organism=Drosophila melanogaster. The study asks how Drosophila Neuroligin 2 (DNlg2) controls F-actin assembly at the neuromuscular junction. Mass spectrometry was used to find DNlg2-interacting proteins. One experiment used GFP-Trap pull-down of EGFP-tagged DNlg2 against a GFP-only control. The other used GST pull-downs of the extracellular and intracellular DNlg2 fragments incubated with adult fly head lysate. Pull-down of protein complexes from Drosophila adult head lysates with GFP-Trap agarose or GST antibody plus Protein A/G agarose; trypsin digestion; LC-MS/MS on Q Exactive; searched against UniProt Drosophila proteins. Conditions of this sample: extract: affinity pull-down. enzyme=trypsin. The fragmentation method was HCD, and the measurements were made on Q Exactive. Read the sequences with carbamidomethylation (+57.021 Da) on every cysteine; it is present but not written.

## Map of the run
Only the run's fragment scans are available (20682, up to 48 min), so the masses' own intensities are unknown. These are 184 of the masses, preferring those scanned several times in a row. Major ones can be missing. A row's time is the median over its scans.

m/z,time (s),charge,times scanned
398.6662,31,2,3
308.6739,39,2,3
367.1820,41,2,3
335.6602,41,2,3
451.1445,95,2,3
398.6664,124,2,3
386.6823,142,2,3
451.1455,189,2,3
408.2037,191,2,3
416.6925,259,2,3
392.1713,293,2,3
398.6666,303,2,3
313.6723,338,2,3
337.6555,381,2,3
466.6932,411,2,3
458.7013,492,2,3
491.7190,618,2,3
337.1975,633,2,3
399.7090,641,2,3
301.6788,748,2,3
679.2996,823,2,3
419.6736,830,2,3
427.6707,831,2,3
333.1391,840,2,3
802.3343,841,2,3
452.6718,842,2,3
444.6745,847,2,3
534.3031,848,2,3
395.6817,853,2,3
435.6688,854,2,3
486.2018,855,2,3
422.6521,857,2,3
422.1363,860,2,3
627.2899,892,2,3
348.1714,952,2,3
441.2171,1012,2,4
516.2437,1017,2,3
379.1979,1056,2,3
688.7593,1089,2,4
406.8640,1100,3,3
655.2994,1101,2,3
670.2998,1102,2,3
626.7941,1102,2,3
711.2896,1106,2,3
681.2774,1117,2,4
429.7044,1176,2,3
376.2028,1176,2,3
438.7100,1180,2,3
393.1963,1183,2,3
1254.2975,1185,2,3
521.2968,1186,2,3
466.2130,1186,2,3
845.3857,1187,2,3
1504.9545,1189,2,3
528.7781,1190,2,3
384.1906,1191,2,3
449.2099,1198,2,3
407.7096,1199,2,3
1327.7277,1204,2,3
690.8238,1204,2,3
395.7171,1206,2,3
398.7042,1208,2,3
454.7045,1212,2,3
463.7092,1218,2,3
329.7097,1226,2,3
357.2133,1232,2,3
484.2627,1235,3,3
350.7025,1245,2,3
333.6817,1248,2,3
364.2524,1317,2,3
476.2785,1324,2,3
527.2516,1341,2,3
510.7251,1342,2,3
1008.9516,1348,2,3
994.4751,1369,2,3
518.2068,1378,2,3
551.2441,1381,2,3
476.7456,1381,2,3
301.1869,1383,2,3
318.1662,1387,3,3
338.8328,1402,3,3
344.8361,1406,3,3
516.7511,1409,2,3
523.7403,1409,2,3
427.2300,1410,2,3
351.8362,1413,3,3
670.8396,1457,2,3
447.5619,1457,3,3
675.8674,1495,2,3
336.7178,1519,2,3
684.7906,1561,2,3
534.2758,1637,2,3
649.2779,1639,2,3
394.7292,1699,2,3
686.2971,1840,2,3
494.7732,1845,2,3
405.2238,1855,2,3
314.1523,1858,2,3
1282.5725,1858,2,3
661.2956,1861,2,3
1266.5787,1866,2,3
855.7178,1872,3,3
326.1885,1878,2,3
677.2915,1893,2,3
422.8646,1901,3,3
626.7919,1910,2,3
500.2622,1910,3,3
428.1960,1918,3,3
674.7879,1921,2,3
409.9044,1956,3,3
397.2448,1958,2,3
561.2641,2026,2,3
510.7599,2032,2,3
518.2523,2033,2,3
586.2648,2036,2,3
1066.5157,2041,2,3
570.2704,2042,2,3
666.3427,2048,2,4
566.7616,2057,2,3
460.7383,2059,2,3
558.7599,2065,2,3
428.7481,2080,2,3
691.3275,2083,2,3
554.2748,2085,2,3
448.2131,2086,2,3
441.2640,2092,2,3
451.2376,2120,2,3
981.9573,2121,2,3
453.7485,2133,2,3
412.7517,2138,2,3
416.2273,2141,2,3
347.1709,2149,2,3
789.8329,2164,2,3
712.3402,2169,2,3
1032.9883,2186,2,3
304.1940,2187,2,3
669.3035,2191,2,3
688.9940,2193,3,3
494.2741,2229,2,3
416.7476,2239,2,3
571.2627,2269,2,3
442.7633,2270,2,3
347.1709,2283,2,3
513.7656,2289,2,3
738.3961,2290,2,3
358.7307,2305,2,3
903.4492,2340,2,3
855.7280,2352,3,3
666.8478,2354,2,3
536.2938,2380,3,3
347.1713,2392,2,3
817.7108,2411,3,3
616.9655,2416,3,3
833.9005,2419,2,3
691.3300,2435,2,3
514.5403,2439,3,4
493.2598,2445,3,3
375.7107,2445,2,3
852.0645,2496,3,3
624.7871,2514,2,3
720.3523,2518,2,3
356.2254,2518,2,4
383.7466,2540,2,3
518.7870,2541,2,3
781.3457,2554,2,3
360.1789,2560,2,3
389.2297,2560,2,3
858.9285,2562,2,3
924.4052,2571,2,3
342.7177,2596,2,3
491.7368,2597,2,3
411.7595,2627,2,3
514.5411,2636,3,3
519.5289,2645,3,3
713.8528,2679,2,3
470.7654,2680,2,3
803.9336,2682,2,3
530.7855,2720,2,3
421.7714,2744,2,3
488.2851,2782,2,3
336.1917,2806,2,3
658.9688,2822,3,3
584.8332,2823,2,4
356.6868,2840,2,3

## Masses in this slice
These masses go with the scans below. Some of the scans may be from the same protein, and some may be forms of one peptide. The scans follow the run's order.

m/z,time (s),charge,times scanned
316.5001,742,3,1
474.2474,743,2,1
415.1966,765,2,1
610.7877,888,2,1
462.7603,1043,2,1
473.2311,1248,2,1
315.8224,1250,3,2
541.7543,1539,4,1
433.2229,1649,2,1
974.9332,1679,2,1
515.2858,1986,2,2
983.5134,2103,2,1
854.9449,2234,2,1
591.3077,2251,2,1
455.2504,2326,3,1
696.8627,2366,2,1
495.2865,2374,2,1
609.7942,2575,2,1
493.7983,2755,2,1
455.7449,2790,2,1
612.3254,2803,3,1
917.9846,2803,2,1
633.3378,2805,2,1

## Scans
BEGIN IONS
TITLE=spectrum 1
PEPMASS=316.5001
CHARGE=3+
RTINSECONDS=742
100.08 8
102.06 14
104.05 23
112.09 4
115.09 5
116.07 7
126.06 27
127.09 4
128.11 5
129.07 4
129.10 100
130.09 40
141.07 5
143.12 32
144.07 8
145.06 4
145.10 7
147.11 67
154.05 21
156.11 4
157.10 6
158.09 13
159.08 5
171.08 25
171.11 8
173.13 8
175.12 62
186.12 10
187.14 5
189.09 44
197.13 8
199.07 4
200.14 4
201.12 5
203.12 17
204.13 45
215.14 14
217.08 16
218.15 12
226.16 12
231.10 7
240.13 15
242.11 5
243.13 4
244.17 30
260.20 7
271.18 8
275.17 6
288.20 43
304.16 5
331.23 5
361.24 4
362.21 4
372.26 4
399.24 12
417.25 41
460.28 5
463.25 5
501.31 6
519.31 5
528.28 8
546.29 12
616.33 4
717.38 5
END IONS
Sequence: MVTDEKPK
Confidence in the match: 99%
Identified fragments:
* 102.06 = immonium E
* 104.05 = immonium M
* 129.10 = y1-18
* 130.09 = y1-17
* 147.11 = y1
* 203.12 = a2
* 226.16 = y2-18
* 244.17 = y2
* 372.26 = y3
* 501.31 = y4
* 616.33 = y5
* 717.38 = y6

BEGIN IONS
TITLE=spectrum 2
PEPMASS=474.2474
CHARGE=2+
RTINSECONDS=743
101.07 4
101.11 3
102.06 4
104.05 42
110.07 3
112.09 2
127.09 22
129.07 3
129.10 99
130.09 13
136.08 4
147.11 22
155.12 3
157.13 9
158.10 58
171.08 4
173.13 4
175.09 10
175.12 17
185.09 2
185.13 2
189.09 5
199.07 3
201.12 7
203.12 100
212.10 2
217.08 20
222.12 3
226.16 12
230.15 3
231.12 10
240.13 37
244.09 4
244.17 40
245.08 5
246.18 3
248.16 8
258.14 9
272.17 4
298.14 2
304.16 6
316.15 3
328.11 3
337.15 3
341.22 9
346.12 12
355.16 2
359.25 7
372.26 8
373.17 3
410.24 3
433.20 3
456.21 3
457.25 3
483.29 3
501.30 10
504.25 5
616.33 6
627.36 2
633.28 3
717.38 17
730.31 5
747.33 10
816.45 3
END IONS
The same neutral mass as scan 1, in a different charge state and at about the same time. The peaks in common include scan 1's y1, y2, y3, y4, y5 and y6.
Sequence: MVTDEKPK
Confidence in the match: 99%
Identified fragments:
* 101.11 = immonium K
* 102.06 = immonium E
* 104.05 = immonium M
* 129.10 = y1-18
* 130.09 = y1-17
* 147.11 = y1
* 203.12 = a2
* 226.16 = y2-18
* 231.12 = b2
* 244.17 = y2
* 298.14 = internal VTD-18
* 316.15 = internal VTD
* 328.11 = internal TDE-18
* 346.12 = internal TDE
* 355.16 = internal DEK-18
* 372.26 = y3
* 373.17 = internal DEK
* 483.29 = y4-18
* 501.30 = y4
* 616.33 = y5
* 717.38 = y6
* 816.45 = y7

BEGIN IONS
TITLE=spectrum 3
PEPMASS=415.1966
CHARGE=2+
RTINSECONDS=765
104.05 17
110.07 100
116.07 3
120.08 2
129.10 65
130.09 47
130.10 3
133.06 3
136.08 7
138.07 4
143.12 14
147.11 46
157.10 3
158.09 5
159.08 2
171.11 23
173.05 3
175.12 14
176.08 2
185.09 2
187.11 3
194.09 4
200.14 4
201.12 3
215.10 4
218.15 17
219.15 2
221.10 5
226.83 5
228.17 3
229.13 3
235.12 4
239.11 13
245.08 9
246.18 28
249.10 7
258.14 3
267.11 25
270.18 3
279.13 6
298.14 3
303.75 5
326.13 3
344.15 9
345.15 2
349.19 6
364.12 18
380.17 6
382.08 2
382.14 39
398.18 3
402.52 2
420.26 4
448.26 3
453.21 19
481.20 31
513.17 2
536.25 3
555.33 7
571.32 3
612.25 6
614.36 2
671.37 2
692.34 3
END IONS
Sequence: HEDVMAK
Confidence in the match: 99%
Identified fragments:
* 104.05 = immonium M
* 110.07 = immonium H
* 129.10 = y1-18
* 130.09 = y1-17
* 147.11 = y1
* 187.11 = internal DV-28
* 200.14 = y2-18
* 201.12 = y2-17
* 215.10 = internal DV
* 218.15 = y2
* 239.11 = a2
* 245.08 = internal ED
* 249.10 = b2-18
* 267.11 = b2
* 326.13 = internal EDV-18
* 344.15 = internal EDV
* 349.19 = y3
* 364.12 = b3-18
* 382.14 = b3
* 448.26 = y4
* 453.21 = a4
* 481.20 = b4
* 612.25 = b5

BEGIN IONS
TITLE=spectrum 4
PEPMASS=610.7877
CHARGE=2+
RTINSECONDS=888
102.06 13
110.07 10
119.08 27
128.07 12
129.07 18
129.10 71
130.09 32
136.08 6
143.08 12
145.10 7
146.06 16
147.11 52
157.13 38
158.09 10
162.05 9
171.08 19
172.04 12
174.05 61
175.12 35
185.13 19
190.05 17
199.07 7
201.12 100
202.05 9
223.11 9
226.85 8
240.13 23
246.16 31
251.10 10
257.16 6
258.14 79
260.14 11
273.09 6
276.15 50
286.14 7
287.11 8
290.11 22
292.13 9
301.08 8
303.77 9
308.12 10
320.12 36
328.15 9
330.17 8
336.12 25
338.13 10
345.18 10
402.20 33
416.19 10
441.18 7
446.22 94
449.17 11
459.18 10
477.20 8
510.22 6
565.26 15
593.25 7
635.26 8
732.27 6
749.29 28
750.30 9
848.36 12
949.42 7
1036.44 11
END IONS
Sequence: LASTVNNCDAR
Confidence in the match: 99%
Identified fragments:
* 157.13 = a2
* 158.09 = y1-17
* 175.12 = y1
* 185.13 = b2
* 246.16 = y2
* 510.22 = y9-17^2+
* 635.26 = y5
* 732.27 = y6-17
* 749.29 = y6
* 848.36 = y7
* 949.42 = y8
* 1036.44 = y9

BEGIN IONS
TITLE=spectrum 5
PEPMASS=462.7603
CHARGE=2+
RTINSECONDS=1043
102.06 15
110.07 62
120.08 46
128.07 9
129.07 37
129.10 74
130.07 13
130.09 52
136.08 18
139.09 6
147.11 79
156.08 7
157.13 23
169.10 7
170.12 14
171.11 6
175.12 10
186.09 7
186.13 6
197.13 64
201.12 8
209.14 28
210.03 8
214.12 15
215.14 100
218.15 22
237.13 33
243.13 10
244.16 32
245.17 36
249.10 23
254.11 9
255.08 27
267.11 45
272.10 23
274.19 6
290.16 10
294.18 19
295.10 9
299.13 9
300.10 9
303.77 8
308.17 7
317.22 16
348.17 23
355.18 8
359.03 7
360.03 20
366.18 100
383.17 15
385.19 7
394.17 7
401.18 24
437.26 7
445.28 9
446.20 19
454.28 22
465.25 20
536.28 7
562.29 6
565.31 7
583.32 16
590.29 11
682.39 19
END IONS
Sequence: EIVEHVAK
Confidence in the match: 99%
Identified fragments:
* 102.06 = a1
* 110.07 = immonium H
* 129.10 = y1-18
* 130.09 = y1-17
* 147.11 = y1
* 201.12 = y2-17
* 215.14 = a2
* 218.15 = y2
* 243.13 = b2
* 308.17 = internal HVA
* 317.22 = y3
* 348.17 = internal VEH-18
* 366.18 = internal VEH
* 454.28 = y4
* 565.31 = y5-18
* 583.32 = y5
* 590.29 = b5-18
* 682.39 = y6

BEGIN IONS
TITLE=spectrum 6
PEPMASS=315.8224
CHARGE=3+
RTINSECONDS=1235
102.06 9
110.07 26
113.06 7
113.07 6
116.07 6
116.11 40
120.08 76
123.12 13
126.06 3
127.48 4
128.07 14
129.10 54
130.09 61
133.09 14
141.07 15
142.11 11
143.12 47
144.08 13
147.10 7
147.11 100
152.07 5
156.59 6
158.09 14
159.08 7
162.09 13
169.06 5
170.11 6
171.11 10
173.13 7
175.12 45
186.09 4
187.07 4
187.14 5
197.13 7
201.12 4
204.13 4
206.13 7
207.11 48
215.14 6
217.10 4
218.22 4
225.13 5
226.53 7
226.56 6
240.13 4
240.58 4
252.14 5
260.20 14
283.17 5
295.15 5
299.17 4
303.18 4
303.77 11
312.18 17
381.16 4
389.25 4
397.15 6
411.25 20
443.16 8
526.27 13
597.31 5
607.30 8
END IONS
Sequence: SFNADVHR
Confidence in the match: 98%
Identified fragments:
* 110.07 = immonium H
* 120.08 = immonium F
* 156.59 = y2^2+
* 158.09 = y1-17
* 175.12 = y1
* 206.13 = y3^2+
* 207.11 = a2
* 217.10 = b2-18
* 295.15 = y2-17
* 312.18 = y2
* 411.25 = y3
* 526.27 = y4
* 597.31 = y5

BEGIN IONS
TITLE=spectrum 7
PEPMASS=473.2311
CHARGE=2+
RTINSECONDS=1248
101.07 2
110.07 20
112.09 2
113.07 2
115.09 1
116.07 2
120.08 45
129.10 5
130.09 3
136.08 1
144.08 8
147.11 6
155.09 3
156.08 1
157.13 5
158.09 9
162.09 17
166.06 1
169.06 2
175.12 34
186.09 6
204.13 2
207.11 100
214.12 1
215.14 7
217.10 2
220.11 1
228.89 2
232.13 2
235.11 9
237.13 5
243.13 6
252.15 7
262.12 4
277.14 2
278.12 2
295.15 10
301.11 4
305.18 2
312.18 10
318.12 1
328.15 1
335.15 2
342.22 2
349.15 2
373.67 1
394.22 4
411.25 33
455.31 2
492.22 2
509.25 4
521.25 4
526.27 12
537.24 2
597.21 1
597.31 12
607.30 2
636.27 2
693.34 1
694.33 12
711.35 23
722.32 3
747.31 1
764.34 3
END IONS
The same neutral mass as scan 6, at another charge and at about the same time. Recurring here: scan 6's y1, y2, y3, y4 and y5.
Sequence: SFNADVHR
Confidence in the match: 99%
Identified fragments:
* 110.07 = immonium H
* 112.09 = immonium R-17
* 120.08 = immonium F
* 158.09 = y1-17
* 175.12 = y1
* 186.09 = internal NA
* 207.11 = a2
* 217.10 = b2-18
* 235.11 = b2
* 237.13 = internal VH
* 262.12 = internal FN
* 295.15 = y2-17
* 301.11 = internal NAD
* 312.18 = y2
* 349.15 = b3
* 394.22 = y3-17
* 411.25 = y3
* 509.25 = y4-17
* 526.27 = y4
* 597.31 = y5
* 693.34 = y6-18
* 694.33 = y6-17
* 711.35 = y6

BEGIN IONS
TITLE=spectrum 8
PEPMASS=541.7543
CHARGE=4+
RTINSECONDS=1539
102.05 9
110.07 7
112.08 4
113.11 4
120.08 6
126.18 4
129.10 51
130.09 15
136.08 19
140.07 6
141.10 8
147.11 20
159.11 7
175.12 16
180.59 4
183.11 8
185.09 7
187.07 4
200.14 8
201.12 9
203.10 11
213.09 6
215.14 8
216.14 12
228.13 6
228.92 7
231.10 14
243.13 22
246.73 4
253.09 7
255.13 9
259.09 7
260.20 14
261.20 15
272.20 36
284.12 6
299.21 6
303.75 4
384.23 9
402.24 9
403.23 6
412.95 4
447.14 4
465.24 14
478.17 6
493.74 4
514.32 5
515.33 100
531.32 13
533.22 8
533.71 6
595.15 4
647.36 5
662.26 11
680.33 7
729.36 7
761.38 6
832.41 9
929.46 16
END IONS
Sequence: SKSDEDITEETPADDKVER
Confidence in the match: 90%
Identified fragments:
* 102.05 = immonium E
* 175.12 = y1
* 216.14 = b2
* 403.23 = y3
* 465.24 = y8^2+
* 531.32 = y4
* 662.26 = b6
* 761.38 = y6
* 832.41 = y7
* 929.46 = y8

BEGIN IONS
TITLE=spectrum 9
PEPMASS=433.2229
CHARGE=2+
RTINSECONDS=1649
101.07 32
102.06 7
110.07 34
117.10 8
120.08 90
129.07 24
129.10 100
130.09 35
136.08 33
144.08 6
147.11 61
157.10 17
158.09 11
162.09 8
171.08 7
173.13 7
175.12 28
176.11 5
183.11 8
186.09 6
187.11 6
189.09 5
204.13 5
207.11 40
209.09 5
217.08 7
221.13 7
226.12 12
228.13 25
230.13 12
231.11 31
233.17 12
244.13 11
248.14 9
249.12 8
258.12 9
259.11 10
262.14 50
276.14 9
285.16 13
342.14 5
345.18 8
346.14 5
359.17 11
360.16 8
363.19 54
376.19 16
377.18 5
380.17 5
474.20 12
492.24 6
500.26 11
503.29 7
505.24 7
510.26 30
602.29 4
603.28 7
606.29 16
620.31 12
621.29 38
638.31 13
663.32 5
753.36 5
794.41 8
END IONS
Sequence: AGVQFTDK
Confidence in the match: 99%
Identified fragments:
* 101.07 = a2
* 120.08 = immonium F
* 129.07 = b2
* 129.10 = y1-18
* 130.09 = y1-17
* 147.11 = y1
* 157.10 = internal GV
* 189.09 = internal TD-28
* 217.08 = internal TD
* 228.13 = b3
* 244.13 = y2-18
* 248.14 = internal QF-28
* 262.14 = y2
* 276.14 = internal QF
* 285.16 = internal GVQ
* 345.18 = y3-18
* 359.17 = internal QFT-18
* 363.19 = y3
* 377.18 = internal QFT
* 510.26 = y4
* 620.31 = y5-18
* 621.29 = y5-17
* 638.31 = y5
* 794.41 = y7

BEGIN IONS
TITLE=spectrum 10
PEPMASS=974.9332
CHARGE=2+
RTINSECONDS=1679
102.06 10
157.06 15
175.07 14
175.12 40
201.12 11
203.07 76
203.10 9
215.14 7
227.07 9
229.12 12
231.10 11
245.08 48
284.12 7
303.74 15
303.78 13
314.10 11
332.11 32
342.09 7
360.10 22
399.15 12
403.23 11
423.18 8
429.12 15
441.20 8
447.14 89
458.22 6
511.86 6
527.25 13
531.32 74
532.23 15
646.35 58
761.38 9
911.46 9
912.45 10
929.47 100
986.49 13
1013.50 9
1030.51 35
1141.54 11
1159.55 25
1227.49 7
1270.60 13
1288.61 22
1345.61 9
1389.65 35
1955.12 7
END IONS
Compared with scan 8, this peptide measures about 215.14 Da lighter. Recurring here: that scan's y1, y3, y4, y6 and y8. Moved by the same mass: that scan's b6 to 447.14 (b4 here).
Sequence: SDEDITEETPADDKVER
Confidence in the match: 99%
Identified fragments:
* 102.06 = immonium E
* 175.07 = a2
* 175.12 = y1
* 201.12 = internal DI-28
* 203.07 = b2
* 203.10 = internal TE-28
* 215.14 = internal IT
* 227.07 = internal DE-18
* 229.12 = internal DI
* 231.10 = internal TE
* 245.08 = internal DE
* 284.12 = internal PAD
* 314.10 = b3-18
* 332.11 = b3
* 342.09 = internal DED-18
* 360.10 = internal DED
* 399.15 = internal PADD
* 403.23 = y3
* 429.12 = b4-18
* 447.14 = b4
* 458.22 = internal DDKV
* 527.25 = internal PADDK
* 531.32 = y4
* 646.35 = y5
* 761.38 = y6
* 911.46 = y8-18
* 912.45 = y8-17
* 929.47 = y8
* 1030.51 = y9
* 1141.54 = y10-18
* 1159.55 = y10
* 1270.60 = y11-18
* 1288.61 = y11
* 1389.65 = y12

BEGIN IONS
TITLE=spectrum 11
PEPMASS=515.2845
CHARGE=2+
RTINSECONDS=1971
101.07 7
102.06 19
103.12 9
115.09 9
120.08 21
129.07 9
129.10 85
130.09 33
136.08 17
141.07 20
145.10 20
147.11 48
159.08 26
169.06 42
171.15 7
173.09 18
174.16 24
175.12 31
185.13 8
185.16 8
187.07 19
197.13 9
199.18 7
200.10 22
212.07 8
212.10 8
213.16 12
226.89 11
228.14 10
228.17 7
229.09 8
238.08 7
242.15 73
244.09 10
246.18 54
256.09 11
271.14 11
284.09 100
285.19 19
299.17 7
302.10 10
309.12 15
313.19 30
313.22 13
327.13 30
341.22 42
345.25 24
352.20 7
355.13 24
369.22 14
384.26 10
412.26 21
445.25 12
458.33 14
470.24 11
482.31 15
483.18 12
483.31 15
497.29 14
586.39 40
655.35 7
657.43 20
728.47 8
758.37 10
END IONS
Sequence: EGDAAGALVVK
Confidence in the match: 99%
Identified fragments:
* 102.06 = a1
* 129.10 = y1-18
* 130.09 = y1-17
* 147.11 = y1
* 159.08 = a2
* 169.06 = b2-18
* 187.07 = b2
* 200.10 = internal AAG
* 228.17 = y2-18
* 242.15 = internal GAL
* 244.09 = internal GDA
* 246.18 = y2
* 271.14 = internal AAGA
* 284.09 = b3-18
* 302.10 = b3
* 313.19 = internal AGAL
* 341.22 = internal GALV
* 345.25 = y3
* 355.13 = b4-18
* 458.33 = y4
* 483.18 = b6-18
* 586.39 = y6
* 657.43 = y7
* 728.47 = y8

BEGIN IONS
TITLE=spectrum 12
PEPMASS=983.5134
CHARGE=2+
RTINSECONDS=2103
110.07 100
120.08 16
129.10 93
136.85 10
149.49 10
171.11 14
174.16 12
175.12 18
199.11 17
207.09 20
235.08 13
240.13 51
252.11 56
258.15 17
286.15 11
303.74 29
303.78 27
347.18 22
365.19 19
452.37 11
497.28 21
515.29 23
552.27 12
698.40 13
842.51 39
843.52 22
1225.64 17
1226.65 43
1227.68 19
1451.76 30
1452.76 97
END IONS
Sequence: EKKEPEPTSEILQNPAR
Confidence in the match: 85%
Identified fragments:
* 175.12 = y1
* 240.13 = b2-18
* 258.15 = b2
* 497.28 = b4-18
* 515.29 = b4
* 698.40 = y6
* 1225.64 = y11
* 1451.76 = y13

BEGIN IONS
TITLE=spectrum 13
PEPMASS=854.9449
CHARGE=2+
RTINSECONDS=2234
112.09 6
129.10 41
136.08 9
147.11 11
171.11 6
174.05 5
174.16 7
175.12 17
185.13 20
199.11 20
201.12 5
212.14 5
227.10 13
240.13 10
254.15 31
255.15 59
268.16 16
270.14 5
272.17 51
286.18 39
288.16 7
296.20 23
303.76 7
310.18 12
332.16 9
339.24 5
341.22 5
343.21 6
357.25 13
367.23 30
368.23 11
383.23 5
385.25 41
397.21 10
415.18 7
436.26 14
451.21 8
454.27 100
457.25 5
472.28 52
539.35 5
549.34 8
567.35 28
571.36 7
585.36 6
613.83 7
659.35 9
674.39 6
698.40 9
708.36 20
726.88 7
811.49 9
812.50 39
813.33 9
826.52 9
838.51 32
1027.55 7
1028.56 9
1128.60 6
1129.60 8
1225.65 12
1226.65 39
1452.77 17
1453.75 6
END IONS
Against scan 12, this peptide measures about 257.14 Da lighter. Shared peaks include that scan's y1, y6 and y11.
Sequence: KEPEPTSEILQNPAR
Confidence in the match: 85%
Identified fragments:
* 112.09 = immonium R-17
* 175.12 = y1
* 240.13 = b2-18
* 343.21 = y3
* 457.25 = y4
* 698.40 = y6
* 811.49 = y7
* 1027.55 = y9
* 1028.56 = y9 isotope
* 1128.60 = y10
* 1129.60 = y10 isotope
* 1225.65 = y11

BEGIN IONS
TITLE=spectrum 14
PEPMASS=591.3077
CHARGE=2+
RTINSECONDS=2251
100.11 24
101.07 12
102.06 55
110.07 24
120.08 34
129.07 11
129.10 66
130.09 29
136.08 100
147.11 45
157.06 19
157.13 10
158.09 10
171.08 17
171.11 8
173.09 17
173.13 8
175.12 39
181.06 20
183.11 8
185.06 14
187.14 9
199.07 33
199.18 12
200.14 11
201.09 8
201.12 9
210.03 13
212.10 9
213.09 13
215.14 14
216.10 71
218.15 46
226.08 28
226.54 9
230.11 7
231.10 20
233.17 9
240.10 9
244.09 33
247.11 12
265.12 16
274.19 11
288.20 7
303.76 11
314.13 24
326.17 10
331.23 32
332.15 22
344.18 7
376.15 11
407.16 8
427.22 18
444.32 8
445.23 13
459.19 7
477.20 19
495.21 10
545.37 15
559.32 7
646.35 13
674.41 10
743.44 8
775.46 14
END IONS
Sequence: NEYTETIIAK
Confidence in the match: 99%
Identified fragments:
* 102.06 = immonium E
* 129.10 = y1-18
* 130.09 = y1-17
* 136.08 = immonium Y
* 147.11 = y1
* 200.14 = y2-18
* 201.12 = y2-17
* 216.10 = a2
* 218.15 = y2
* 226.08 = b2-18
* 244.09 = b2
* 314.13 = internal TET-18
* 326.17 = internal ETI-18
* 331.23 = y3
* 332.15 = internal TET
* 344.18 = internal ETI
* 407.16 = b3
* 444.32 = y4
* 445.23 = internal TETI
* 495.21 = internal YTET
* 545.37 = y5
* 674.41 = y6
* 775.46 = y7

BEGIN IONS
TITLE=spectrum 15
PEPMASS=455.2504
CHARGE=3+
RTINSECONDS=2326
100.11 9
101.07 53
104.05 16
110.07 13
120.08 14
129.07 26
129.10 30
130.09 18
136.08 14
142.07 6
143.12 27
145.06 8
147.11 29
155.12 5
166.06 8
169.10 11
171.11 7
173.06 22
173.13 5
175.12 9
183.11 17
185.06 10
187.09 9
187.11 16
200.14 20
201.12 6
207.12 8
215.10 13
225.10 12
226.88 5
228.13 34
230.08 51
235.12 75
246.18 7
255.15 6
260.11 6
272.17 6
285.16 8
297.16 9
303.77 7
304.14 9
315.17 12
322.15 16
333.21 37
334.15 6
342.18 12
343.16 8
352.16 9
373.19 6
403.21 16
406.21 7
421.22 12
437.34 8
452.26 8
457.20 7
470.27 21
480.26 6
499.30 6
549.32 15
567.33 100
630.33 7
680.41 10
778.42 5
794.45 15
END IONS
Sequence: GAVDGGLNIPHSVK
Confidence in the match: 99%
Identified fragments:
* 101.07 = a2
* 110.07 = immonium H
* 129.07 = b2
* 129.10 = y1-18
* 130.09 = y1-17
* 143.12 = internal AV-28
* 145.06 = internal DG-28
* 147.11 = y1
* 169.10 = internal SV-18
* 171.11 = internal AV
* 173.06 = internal DG
* 187.11 = internal SV
* 200.14 = a3
* 207.12 = internal PH-28
* 215.10 = internal VD
* 225.10 = internal HS
* 228.13 = b3
* 230.08 = internal DGG
* 235.12 = internal PH
* 246.18 = y2
* 285.16 = internal GLN
* 304.14 = internal PHS-18
* 315.17 = a4
* 322.15 = internal PHS
* 333.21 = y3
* 342.18 = internal GGLN
* 343.16 = b4
* 421.22 = internal PHSV
* 452.26 = y4-18
* 457.20 = b6
* 470.27 = y4
* 549.32 = y5-18
* 567.33 = y5
* 680.41 = y6
* 794.45 = y7

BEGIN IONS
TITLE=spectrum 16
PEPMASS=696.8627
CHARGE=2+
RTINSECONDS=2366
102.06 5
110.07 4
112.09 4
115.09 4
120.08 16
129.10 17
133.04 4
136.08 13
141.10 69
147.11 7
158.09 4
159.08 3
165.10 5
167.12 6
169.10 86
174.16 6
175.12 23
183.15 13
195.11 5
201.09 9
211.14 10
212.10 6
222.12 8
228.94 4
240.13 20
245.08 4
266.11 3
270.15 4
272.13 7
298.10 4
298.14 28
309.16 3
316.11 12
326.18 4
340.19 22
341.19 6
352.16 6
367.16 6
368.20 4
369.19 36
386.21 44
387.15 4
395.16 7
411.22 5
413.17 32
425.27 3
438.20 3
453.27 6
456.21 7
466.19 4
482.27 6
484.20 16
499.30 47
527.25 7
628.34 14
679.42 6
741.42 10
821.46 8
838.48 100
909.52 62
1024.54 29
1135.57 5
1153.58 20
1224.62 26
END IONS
Sequence: APAEDAPIEIPNR
Confidence in the match: 99%
Identified fragments:
* 102.06 = immonium E
* 112.09 = immonium R-17
* 141.10 = a2
* 158.09 = y1-17
* 169.10 = b2
* 175.12 = y1
* 183.15 = internal PI-28
* 201.09 = internal AE
* 211.14 = internal PI
* 212.10 = internal PN
* 222.12 = b3-18
* 240.13 = b3
* 245.08 = internal ED
* 272.13 = y2-17
* 298.10 = internal AED-18
* 298.14 = internal PAE
* 316.11 = internal AED
* 340.19 = internal PIE
* 368.20 = y3-18
* 369.19 = y3-17
* 386.21 = y3
* 387.15 = internal AEDA
* 411.22 = internal APIE
* 413.17 = internal PAED
* 453.27 = internal PIEI
* 456.21 = a5
* 466.19 = b5-18
* 482.27 = y4-17
* 484.20 = b5
* 499.30 = y4
* 628.34 = y5
* 741.42 = y6
* 821.46 = y7-17
* 838.48 = y7
* 909.52 = y8
* 1024.54 = y9
* 1135.57 = y10-18
* 1153.58 = y10
* 1224.62 = y11

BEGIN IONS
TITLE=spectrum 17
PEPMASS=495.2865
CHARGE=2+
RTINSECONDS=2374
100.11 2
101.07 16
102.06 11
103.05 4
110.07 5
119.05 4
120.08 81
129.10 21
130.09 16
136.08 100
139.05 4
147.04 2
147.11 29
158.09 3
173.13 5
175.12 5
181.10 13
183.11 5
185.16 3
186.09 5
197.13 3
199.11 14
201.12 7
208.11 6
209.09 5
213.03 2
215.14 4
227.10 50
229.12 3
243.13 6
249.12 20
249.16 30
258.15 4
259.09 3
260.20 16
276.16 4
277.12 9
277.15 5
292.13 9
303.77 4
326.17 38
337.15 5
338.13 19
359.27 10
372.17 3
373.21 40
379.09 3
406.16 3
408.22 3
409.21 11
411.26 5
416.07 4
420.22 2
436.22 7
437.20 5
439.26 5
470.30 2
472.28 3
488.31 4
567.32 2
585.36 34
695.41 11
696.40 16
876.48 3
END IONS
Sequence: IYQPEVLK
Confidence in the match: 98%
Identified fragments:
* 101.07 = immonium Q
* 102.06 = immonium E
* 129.10 = y1-18
* 130.09 = y1-17
* 136.08 = immonium Y
* 147.11 = y1
* 249.16 = a2
* 260.20 = y2
* 277.15 = b2
* 326.17 = internal PEV
* 359.27 = y3
* 439.26 = internal PEVL
* 470.30 = y4-18
* 488.31 = y4
* 585.36 = y5
* 695.41 = y6-18
* 696.40 = y6-17
* 876.48 = y7

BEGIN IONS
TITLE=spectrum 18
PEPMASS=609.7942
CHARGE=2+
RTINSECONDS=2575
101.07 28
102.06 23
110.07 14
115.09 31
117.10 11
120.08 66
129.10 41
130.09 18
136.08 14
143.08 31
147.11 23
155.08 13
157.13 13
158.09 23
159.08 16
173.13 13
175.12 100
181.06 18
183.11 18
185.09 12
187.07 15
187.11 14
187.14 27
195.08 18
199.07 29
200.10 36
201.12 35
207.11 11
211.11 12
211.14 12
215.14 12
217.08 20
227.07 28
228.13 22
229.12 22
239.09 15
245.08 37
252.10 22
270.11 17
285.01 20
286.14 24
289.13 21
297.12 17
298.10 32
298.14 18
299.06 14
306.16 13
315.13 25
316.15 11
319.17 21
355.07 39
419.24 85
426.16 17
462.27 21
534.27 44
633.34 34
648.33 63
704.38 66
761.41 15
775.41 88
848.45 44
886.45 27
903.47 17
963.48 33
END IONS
Sequence: EDAQAAVDLMR
Confidence in the match: 99%
Identified fragments:
* 101.07 = immonium Q
* 102.06 = a1
* 158.09 = y1-17
* 175.12 = y1
* 217.08 = a2
* 227.07 = b2-18
* 245.08 = b2
* 286.14 = internal AVD
* 289.13 = y2-17
* 298.10 = b3-18
* 306.16 = y2
* 315.13 = internal DAQ
* 419.24 = y3
* 426.16 = b4-18
* 534.27 = y4
* 633.34 = y5
* 704.38 = y6
* 775.41 = y7
* 886.45 = y8-17
* 903.47 = y8

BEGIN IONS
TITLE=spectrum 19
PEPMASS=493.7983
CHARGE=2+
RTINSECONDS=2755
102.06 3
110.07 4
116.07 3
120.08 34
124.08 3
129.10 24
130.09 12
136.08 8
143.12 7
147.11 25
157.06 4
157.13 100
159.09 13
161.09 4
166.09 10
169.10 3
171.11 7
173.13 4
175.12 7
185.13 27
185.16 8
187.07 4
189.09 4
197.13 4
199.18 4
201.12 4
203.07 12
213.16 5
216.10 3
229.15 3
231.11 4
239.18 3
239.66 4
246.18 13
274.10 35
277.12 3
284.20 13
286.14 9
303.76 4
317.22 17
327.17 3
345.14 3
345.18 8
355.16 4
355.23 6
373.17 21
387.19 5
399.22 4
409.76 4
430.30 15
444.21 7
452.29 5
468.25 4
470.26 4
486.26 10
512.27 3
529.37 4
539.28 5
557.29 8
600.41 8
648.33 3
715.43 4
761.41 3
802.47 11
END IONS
Sequence: ALSDAVLAVK
Confidence in the match: 99%
Identified fragments:
* 129.10 = y1-18
* 130.09 = y1-17
* 143.12 = internal AV-28
* 147.11 = y1
* 157.13 = a2
* 171.11 = internal AV
* 173.13 = internal LS-28
* 185.13 = b2
* 185.16 = internal VL-28
* 187.07 = internal DA
* 201.12 = internal LS
* 203.07 = internal SD
* 213.16 = internal VL
* 229.15 = y2-17
* 246.18 = y2
* 274.10 = internal SDA
* 284.20 = internal AVL
* 286.14 = internal DAV
* 317.22 = y3
* 355.23 = internal AVLA
* 373.17 = internal SDAV
* 387.19 = b4
* 399.22 = internal DAVL
* 430.30 = y4
* 529.37 = y5
* 539.28 = b6-18
* 557.29 = b6
* 600.41 = y6
* 715.43 = y7
* 802.47 = y8

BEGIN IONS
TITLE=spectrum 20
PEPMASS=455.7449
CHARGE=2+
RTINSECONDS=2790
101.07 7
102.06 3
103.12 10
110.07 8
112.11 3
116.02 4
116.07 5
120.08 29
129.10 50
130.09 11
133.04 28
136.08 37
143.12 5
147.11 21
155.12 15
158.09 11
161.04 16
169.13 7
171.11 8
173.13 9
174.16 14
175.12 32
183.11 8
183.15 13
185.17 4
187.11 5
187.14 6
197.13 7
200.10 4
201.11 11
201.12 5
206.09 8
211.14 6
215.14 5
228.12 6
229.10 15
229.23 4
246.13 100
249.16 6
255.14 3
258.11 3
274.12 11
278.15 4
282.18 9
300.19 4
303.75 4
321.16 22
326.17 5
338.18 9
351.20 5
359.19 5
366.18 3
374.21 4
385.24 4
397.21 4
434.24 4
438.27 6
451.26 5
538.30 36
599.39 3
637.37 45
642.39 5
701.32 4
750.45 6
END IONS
Sequence: CLVSLYR
Confidence in the match: 99%
Identified fragments:
* 133.04 = a1
* 136.08 = immonium Y
* 158.09 = y1-17
* 173.13 = internal SL-28
* 175.12 = y1
* 183.11 = internal SL-18
* 187.11 = internal VS
* 201.12 = internal SL
* 246.13 = a2
* 274.12 = b2
* 282.18 = internal LVS-18
* 300.19 = internal LVS
* 321.16 = y2-17
* 338.18 = y2
* 434.24 = y3-17
* 451.26 = y3
* 538.30 = y4
* 637.37 = y5
* 750.45 = y6

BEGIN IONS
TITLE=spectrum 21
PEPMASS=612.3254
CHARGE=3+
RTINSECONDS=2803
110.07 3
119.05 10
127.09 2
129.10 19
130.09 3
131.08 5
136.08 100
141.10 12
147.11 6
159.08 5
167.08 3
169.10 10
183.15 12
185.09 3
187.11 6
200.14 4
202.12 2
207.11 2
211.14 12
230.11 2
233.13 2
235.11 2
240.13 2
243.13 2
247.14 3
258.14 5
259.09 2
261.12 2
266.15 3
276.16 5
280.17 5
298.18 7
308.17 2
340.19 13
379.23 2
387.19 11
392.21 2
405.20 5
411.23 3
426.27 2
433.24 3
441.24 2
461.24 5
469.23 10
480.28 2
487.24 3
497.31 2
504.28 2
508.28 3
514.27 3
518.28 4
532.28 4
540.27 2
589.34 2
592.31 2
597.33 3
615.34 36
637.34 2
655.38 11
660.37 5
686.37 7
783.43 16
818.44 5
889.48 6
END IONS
Sequence: SAAKPSLYAYPAPLEEK
Confidence in the match: 99%
Identified fragments:
* 129.10 = y1-18
* 130.09 = y1-17
* 131.08 = a2
* 136.08 = immonium Y
* 141.10 = internal PA-28
* 147.11 = y1
* 159.08 = b2
* 167.08 = internal PS-18
* 169.10 = internal PA
* 183.15 = internal PL-28
* 185.09 = internal PS
* 200.14 = internal AK
* 202.12 = a3
* 207.11 = internal YA-28
* 211.14 = internal PL
* 230.11 = b3
* 233.13 = internal YP-28
* 235.11 = internal YA
* 243.13 = internal LE
* 258.14 = y2-18
* 259.09 = internal EE
* 261.12 = internal YP
* 266.15 = internal PAP
* 276.16 = y2
* 280.17 = internal PSL-18
* 298.18 = internal PSL
* 308.17 = y5^2+
* 340.19 = internal PLE
* 379.23 = internal PAPL
* 387.19 = y3-18
* 392.21 = y7^2+
* 405.20 = y3
* 411.23 = internal APLE
* 426.27 = internal KPSL
* 461.24 = internal PSLY
* 469.23 = internal PLEE
* 508.28 = internal PAPLE
* 518.28 = y4
* 532.28 = internal PSLYA
* 597.33 = y5-18
* 615.34 = y5
* 655.38 = b7
* 686.37 = y6
* 783.43 = y7
* 818.44 = b8
* 889.48 = b9

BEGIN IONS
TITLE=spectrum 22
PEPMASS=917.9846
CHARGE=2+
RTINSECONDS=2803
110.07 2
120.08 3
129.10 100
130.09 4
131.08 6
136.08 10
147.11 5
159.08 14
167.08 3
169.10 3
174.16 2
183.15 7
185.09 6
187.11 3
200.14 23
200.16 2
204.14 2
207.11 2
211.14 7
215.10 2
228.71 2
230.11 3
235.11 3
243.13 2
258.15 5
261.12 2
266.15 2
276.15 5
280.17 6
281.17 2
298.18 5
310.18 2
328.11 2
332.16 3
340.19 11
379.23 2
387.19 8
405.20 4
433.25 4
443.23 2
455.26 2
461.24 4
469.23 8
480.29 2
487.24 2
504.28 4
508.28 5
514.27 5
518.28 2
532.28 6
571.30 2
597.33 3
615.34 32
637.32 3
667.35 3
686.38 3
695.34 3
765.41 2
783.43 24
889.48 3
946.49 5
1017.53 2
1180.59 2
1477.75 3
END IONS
Same neutral mass as scan 21, in a different charge state and at about the same time. Recurring here: scan 21's b9, y1, y2, y3, y4, y5, y6 and y7.
Sequence: SAAKPSLYAYPAPLEEK
Confidence in the match: 99%
Identified fragments:
* 129.10 = y1-18
* 130.09 = y1-17
* 131.08 = a2
* 136.08 = immonium Y
* 147.11 = y1
* 159.08 = b2
* 230.11 = b3
* 258.15 = y2-18
* 266.15 = internal PAP
* 276.15 = y2
* 280.17 = internal PSL-18
* 298.18 = internal PSL
* 332.16 = internal AYP
* 340.19 = internal PLE
* 379.23 = internal PAPL
* 387.19 = y3-18
* 405.20 = y3
* 455.26 = b5
* 461.24 = internal PSLY
* 469.23 = internal PLEE
* 508.28 = internal PAPLE
* 518.28 = y4
* 532.28 = internal PSLYA
* 597.33 = y5-18
* 615.34 = y5
* 637.32 = internal PAPLEE
* 686.38 = y6
* 695.34 = internal PSLYAY
* 765.41 = y7-18
* 783.43 = y7
* 889.48 = b9
* 946.49 = y8
* 1017.53 = y9
* 1180.59 = y10
* 1477.75 = y13

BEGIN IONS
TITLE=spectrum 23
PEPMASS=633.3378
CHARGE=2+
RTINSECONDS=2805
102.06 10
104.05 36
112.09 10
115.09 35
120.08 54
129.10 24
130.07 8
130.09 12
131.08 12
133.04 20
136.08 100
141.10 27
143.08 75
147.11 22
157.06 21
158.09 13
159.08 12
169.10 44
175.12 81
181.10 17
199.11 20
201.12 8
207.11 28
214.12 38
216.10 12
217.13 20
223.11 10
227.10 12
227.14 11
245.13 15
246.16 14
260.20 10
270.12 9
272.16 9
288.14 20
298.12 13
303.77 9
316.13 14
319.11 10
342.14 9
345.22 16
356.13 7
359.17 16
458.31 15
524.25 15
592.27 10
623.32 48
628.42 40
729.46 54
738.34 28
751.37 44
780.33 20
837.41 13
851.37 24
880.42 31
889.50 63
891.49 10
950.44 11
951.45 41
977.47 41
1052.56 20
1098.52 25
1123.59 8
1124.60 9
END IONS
Sequence: AAAYCTGLLVAR
Confidence in the match: 99%
Identified fragments:
* 112.09 = immonium R-17
* 115.09 = a2
* 133.04 = immonium C(cam)
* 136.08 = immonium Y
* 143.08 = b2
* 158.09 = y1-17
* 175.12 = y1
* 214.12 = b3
* 246.16 = y2
* 272.16 = internal TGL
* 319.11 = internal CTG
* 345.22 = y3
* 359.17 = b4-18
* 458.31 = y4
* 628.42 = y6
* 729.46 = y7
* 889.50 = y8
* 1052.56 = y9
* 1123.59 = y10
* 1124.60 = y10 isotope

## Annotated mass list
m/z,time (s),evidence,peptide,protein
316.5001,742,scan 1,MVTDEKPK,Rpn2
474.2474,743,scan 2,MVTDEKPK,Rpn2
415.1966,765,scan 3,HEDVMAK,Rpn2
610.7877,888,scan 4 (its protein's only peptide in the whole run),LASTVNNCDAR,MIP26169p (E0R953) (rests on one peptide)
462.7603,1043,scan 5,EIVEHVAK,MIP06114p (C1C3H7)
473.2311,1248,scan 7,SFNADVHR,RpL5
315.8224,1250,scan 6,SFNADVHR,RpL5
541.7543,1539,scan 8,SKSDEDITEETPADDKVER,Rpn2
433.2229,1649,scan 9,AGVQFTDK,MIP06114p (C1C3H7)
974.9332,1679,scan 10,SDEDITEETPADDKVER,Rpn2
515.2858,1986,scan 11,EGDAAGALVVK,MIP06114p (C1C3H7)
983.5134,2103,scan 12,EKKEPEPTSEILQNPAR,Rpn2
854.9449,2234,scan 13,KEPEPTSEILQNPAR,Rpn2
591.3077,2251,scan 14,NEYTETIIAK,Rpn2
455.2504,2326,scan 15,GAVDGGLNIPHSVK,RpL5
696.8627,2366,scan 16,APAEDAPIEIPNR,Ptcd3
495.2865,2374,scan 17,IYQPEVLK,MIP06114p (C1C3H7)
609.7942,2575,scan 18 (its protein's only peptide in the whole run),EDAQAAVDLMR,SD22712p (Q8MRU8) (rests on one peptide)
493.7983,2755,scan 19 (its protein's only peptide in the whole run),ALSDAVLAVK,Mal-A5 (rests on one peptide)
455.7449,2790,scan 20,CLVSLYR,Rpn2
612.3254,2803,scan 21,SAAKPSLYAYPAPLEEK,Rpn2
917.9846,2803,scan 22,SAAKPSLYAYPAPLEEK,Rpn2
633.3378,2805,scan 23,AAAYCTGLLVAR,RpL5

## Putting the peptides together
- Scans 1, 2, 3, 8, 10, 12, 13, 14, 20, 21 and 22: 9 peptides of 26S proteasome non-ATPase regulatory subunit 1 (Rpn2, Q9V3P6). These scans cover residues 95-104, 200-206, 303-321, 737-743, 820-836, 893-900 and 934-950 of its 1020 residues.
- Scans 5, 9, 11 and 17: 4 peptides of MIP06114p (CG8834-RA, C1C3H7). These scans cover residues 194-201, 481-491, 501-508 and 519-526 of its 552 residues.
- Scans 6, 7, 15 and 23: 3 peptides of Large ribosomal subunit protein uL18 (RpL5, Q9W5R8). These scans cover residues 96-107, 165-178 and 189-196 of its 299 residues.